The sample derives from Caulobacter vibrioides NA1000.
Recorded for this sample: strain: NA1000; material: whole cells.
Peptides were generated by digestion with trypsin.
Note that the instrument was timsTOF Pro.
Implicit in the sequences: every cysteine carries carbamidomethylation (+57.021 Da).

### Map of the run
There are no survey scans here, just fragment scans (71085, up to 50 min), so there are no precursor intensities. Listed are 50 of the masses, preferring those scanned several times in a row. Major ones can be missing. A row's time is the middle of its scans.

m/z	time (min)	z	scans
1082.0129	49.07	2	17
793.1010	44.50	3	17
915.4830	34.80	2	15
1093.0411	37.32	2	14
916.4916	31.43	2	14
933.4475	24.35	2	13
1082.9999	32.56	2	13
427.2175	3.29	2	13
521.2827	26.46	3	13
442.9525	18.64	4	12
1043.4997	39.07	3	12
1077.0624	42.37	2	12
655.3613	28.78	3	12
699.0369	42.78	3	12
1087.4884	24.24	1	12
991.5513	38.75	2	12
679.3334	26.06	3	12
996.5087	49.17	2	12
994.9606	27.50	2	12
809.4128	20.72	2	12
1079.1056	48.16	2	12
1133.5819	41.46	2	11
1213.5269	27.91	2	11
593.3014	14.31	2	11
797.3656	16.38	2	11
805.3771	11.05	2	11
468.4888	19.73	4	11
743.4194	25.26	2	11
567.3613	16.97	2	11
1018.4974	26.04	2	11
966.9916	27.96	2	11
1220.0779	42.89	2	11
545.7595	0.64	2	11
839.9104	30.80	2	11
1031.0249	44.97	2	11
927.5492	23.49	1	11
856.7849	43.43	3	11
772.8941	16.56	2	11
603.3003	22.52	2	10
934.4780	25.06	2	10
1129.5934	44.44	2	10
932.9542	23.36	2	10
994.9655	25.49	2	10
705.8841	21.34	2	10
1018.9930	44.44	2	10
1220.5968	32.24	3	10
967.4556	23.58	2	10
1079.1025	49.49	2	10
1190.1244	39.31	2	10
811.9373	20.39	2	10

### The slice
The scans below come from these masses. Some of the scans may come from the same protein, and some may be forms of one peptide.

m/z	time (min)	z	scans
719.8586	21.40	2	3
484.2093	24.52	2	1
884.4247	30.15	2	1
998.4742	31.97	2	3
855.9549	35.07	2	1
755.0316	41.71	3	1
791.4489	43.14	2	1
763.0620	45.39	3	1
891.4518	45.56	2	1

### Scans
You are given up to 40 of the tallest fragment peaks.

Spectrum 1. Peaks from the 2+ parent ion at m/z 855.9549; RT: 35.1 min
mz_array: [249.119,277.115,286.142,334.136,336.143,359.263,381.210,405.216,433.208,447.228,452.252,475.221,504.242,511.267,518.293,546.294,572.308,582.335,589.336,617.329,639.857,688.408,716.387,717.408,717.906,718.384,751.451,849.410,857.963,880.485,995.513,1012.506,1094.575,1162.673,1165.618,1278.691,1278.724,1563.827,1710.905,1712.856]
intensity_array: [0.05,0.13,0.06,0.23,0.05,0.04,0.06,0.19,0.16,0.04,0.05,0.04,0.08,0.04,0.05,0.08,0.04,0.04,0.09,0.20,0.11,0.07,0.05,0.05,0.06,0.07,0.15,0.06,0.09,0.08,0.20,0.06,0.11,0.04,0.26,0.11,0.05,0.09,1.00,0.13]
Assigned peaks: precursor+ 1710.905 | y(11)+ 1165.618 | b(3)+ 334.136 | y(9)+ 995.513 | b(6)+ 617.329 | b(4)+ 433.208 | y(7)+ 751.451 | b(2)+ 277.115 | y(12)+ 1278.691 | y(12)++ 639.857 | y(10)+ 1094.575 | a(6)+ 589.336 | y(15)+ 1563.827 | y(8)+ 880.485 | b(5)+ 546.294 | y(14)++ 717.906 | b(7)+ 716.387 | a(5)+ 518.293 | a(2)+ 249.119 | y(3)+ 359.263
Suggested sequence: FEGVLAVDEPSHAVIK
Est. probability: 0.99
Next best: none found

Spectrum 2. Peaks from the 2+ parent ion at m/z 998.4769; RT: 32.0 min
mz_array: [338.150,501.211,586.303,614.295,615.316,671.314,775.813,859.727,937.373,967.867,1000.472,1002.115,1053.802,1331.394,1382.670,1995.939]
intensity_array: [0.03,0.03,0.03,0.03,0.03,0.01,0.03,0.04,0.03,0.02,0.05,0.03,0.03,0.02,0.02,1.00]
Assigned peaks: precursor+ 1995.939 | a(5)+ 586.303 | b(3)+ 338.150 | b(5)+ 614.295 | b(4)+ 501.211 | y(14)+ 1382.670 | b(6)+ 671.314
Suggested sequence: HEAYLGGSSTYEVEIAGGR
Est. probability: 0.60
Next best: none found

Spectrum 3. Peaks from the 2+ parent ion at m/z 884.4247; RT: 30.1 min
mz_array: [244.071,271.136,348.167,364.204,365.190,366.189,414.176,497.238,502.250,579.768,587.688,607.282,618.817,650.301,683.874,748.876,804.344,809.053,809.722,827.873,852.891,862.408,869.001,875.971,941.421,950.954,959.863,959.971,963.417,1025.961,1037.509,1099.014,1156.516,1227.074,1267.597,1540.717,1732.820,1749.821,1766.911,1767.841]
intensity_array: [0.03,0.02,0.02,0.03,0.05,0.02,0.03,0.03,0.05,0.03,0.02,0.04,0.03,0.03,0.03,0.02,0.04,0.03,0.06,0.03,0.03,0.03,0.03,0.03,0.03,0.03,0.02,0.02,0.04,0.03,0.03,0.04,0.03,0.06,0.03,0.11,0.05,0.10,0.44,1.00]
Assigned peaks: precursor+ 1767.841 | y(13)+ 1540.717 | b(3)+ 365.190 | b(4)+ 502.250 | b(8)+ 963.417 | y(14)++ 827.873 | b(3)-NH3+ 348.167
Suggested sequence: LNHHTECAPMLFAAR
Est. probability: 0.90
Next best: none found

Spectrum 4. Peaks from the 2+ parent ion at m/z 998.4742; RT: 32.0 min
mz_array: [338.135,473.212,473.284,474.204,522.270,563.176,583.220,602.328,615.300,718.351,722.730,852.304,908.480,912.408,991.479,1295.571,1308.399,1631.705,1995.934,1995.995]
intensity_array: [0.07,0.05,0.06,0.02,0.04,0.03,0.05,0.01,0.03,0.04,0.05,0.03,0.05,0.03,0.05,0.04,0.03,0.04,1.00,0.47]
Assigned peaks: precursor+ 1995.934 | y(5)+ 473.284 | b(12)+ 1295.571 | y(6)+ 602.328
Suggested sequence: HEAYLGGSSTYEVEIAGGR
Est. probability: 0.60
Next best: none found

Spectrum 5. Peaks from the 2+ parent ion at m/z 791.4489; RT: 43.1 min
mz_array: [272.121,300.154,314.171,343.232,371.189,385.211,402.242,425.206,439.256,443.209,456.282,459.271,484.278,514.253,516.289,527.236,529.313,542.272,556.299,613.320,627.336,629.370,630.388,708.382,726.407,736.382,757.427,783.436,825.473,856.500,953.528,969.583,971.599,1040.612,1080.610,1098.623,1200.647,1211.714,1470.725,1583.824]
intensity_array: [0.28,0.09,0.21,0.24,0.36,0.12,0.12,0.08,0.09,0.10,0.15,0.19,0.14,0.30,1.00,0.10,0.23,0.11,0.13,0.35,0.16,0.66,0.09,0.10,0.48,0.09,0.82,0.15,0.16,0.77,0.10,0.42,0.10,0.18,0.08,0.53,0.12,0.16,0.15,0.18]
Assigned peaks: y(6)+ 516.289 | y(8)+ 757.427 | y(9)+ 856.500 | y(7)+ 629.370 | y(11)+ 1098.623 | b(7)+ 726.407 | y(10)+ 969.583 | b(4)+ 371.189 | b(6)+ 613.320 | internal-AEA 272.121 | internal-EAL 314.171 | y(5)+ 459.271 | y(12)+ 1211.714 | b(8)+ 825.473 | a(5)+ 456.282 | b(5)+ 484.278 | internal-AEAL 385.211 | y(4)+ 402.242 | b(9)+ 953.528 | b(7)-H2O+ 708.382 | b(3)+ 300.154 | y(11)-H2O+ 1080.610
Suggested sequence: VAEALELVQLGGLGGR
Est. probability: 0.99
Next best: none found

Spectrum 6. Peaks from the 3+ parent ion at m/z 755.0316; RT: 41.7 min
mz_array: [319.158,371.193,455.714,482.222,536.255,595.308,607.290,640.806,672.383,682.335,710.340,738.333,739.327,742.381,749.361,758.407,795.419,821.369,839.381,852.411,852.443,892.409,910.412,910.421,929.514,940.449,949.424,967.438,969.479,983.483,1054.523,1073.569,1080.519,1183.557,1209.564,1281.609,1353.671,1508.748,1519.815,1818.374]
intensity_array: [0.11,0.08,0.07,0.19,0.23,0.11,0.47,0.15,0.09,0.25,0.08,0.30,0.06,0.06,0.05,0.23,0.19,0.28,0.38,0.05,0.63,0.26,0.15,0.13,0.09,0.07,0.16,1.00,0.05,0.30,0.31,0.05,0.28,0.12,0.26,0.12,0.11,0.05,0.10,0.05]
Assigned peaks: b(11)+ 967.438 | y(8)+ 852.443 | b(7)+ 607.290 | b(9)+ 839.381 | y(10)+ 1054.523 | y(9)+ 983.483 | b(8)+ 738.333 | b(9)-H2O+ 821.369 | b(12)+ 1080.519 | b(13)+ 1209.564 | b(10)-H2O+ 892.409 | y(6)+ 682.335 | b(6)+ 536.255 | y(4)+ 482.222 | y(7)+ 795.419 | b(11)-H2O+ 949.424 | b(14)++ 640.806 | b(10)+ 910.421 | y(11)+ 1183.557 | y(5)+ 595.308 | y(13)+ 1353.671 | y(3)+ 319.158 | a(8)+ 710.340 | internal-AGLE 371.193 | b(10)++ 455.714 | y(15)-NH3+ 1508.748 | precursor-NH3+++ 749.361
Suggested sequence: HAQAGAAMTAGLEAMGLSIYGDK
Est. probability: 0.99
Next best: none found

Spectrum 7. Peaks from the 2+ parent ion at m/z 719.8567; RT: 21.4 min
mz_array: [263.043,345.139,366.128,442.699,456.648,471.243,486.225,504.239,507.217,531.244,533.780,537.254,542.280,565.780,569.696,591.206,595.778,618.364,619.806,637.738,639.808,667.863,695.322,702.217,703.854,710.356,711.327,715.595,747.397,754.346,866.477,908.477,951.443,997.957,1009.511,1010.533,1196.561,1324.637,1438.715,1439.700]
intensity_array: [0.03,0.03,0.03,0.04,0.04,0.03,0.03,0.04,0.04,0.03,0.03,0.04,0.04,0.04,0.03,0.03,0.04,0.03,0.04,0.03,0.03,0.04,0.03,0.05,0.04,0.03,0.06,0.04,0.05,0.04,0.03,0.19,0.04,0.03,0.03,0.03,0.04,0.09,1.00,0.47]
Assigned peaks: precursor+ 1438.715 | y(9)+ 908.477 | b(10)+ 1009.511 | b(5)+ 531.244
Suggested sequence: KADDTPPNLGDAPK
Est. probability: 0.60
Next best: none found

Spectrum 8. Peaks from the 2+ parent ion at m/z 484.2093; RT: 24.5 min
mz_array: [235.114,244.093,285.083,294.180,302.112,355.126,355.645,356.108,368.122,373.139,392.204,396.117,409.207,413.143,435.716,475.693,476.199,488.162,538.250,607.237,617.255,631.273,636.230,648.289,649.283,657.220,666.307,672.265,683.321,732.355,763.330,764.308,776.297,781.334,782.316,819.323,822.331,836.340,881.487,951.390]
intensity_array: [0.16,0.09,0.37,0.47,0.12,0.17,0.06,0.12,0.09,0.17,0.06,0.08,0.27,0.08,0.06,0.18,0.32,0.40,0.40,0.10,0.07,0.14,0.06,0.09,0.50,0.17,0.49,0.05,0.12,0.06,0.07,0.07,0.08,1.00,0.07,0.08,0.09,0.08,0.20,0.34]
Assigned peaks: y(6)+ 781.334 | y(5)-NH3+ 649.283 | y(5)+ 666.307 | y(2)+ 294.180 | y(4)+ 538.250 | internal-DQED 488.162 | y(3)+ 409.207 | precursor-NH3++ 475.693 | b(5)-NH3+ 657.220 | b(2)+ 302.112 | internal-DQ 244.093 | b(3)-NH3+ 413.143 | y(6)-NH3+ 764.308 | y(6)-H2O+ 763.330
Suggested sequence: WDQEDFK
Est. probability: 0.99
Next best: none found

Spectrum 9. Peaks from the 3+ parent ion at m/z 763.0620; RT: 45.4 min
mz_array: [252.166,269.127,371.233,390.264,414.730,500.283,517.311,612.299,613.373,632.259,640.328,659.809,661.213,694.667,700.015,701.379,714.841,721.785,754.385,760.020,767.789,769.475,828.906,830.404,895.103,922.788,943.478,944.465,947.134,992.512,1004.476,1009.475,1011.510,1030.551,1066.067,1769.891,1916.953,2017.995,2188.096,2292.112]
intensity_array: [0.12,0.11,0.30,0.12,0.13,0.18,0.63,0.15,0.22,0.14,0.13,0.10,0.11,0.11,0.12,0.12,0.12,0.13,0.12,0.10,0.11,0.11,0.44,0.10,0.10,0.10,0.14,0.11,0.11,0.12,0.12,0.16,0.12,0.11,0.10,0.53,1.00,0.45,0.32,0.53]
Assigned peaks: y(17)+ 1916.953 | y(5)+ 517.311 | y(16)+ 1769.891 | y(18)+ 2017.995 | y(15)++ 828.906 | y(20)+ 2188.096 | b(4)+ 371.233 | b(6)-H2O+ 613.373 | b(5)-H2O+ 500.283 | b(3)-H2O+ 252.166 | y(14)-H2O++ 754.385 | y(19)++ 1066.067
Suggested sequence: VGITFIMVTHDQDEALALASR
Est. probability: 0.90
Next best: none found

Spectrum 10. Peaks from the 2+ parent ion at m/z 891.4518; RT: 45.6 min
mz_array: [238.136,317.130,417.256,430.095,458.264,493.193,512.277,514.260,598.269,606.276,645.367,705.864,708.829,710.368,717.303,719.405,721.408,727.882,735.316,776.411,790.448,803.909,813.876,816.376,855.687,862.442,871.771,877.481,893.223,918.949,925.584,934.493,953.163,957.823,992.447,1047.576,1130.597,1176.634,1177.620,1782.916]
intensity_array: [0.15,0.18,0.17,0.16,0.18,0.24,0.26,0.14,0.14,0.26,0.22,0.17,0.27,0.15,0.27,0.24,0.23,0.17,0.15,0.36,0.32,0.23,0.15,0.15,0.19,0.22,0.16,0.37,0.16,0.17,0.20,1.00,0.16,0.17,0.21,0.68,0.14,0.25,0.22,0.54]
Assigned peaks: y(10)+ 934.493 | y(11)+ 1047.576 | y(9)+ 877.481 | y(8)+ 790.448 | b(6)-H2O+ 717.303 | b(5)+ 606.276 | y(12)+ 1176.634 | b(4)+ 493.193 | y(7)+ 719.405 | y(13)++ 645.367 | b(9)+ 992.447 | b(6)+ 735.316
Suggested sequence: TDFEIEIGSAFGPLTGK
Est. probability: 0.90
Next best: none found

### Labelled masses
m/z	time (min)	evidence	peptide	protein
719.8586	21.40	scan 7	KADDTPPNLGDAPK (uncertain)	potA, if the peptide is right
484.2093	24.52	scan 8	WDQEDFK	potA
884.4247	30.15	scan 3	LNHHTECAPMLFAAR	Serine-pyruvate aminotransferase (A0A0H3CB84)
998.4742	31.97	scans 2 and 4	HEAYLGGSSTYEVEIAGGR (uncertain)	potA, if the peptide is right
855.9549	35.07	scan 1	FEGVLAVDEPSHAVIK	potA
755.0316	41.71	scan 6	HAQAGAAMTAGLEAMGLSIYGDK	Serine-pyruvate aminotransferase (A0A0H3CB84)
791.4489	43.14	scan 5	VAEALELVQLGGLGGR	potA
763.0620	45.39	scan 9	VGITFIMVTHDQDEALALASR	potA
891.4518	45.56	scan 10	TDFEIEIGSAFGPLTGK	Serine-pyruvate aminotransferase (A0A0H3CB84)

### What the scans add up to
- Scans 1, 5, 8 and 9: 4 peptides of Spermidine/putrescine import ATP-binding protein PotA (potA, A0A0H3CCT0). These scans cover residues 125-140, 194-214, 251-266 and 356-362 of its 381 residues. Scans 2, 4 and 7 may belong here too.
- Scans 3, 6 and 10: 3 peptides of Serine-pyruvate aminotransferase (CCNA_02687, A0A0H3CB84). These scans cover residues 281-295, 313-335 and 362-378 of its 426 residues.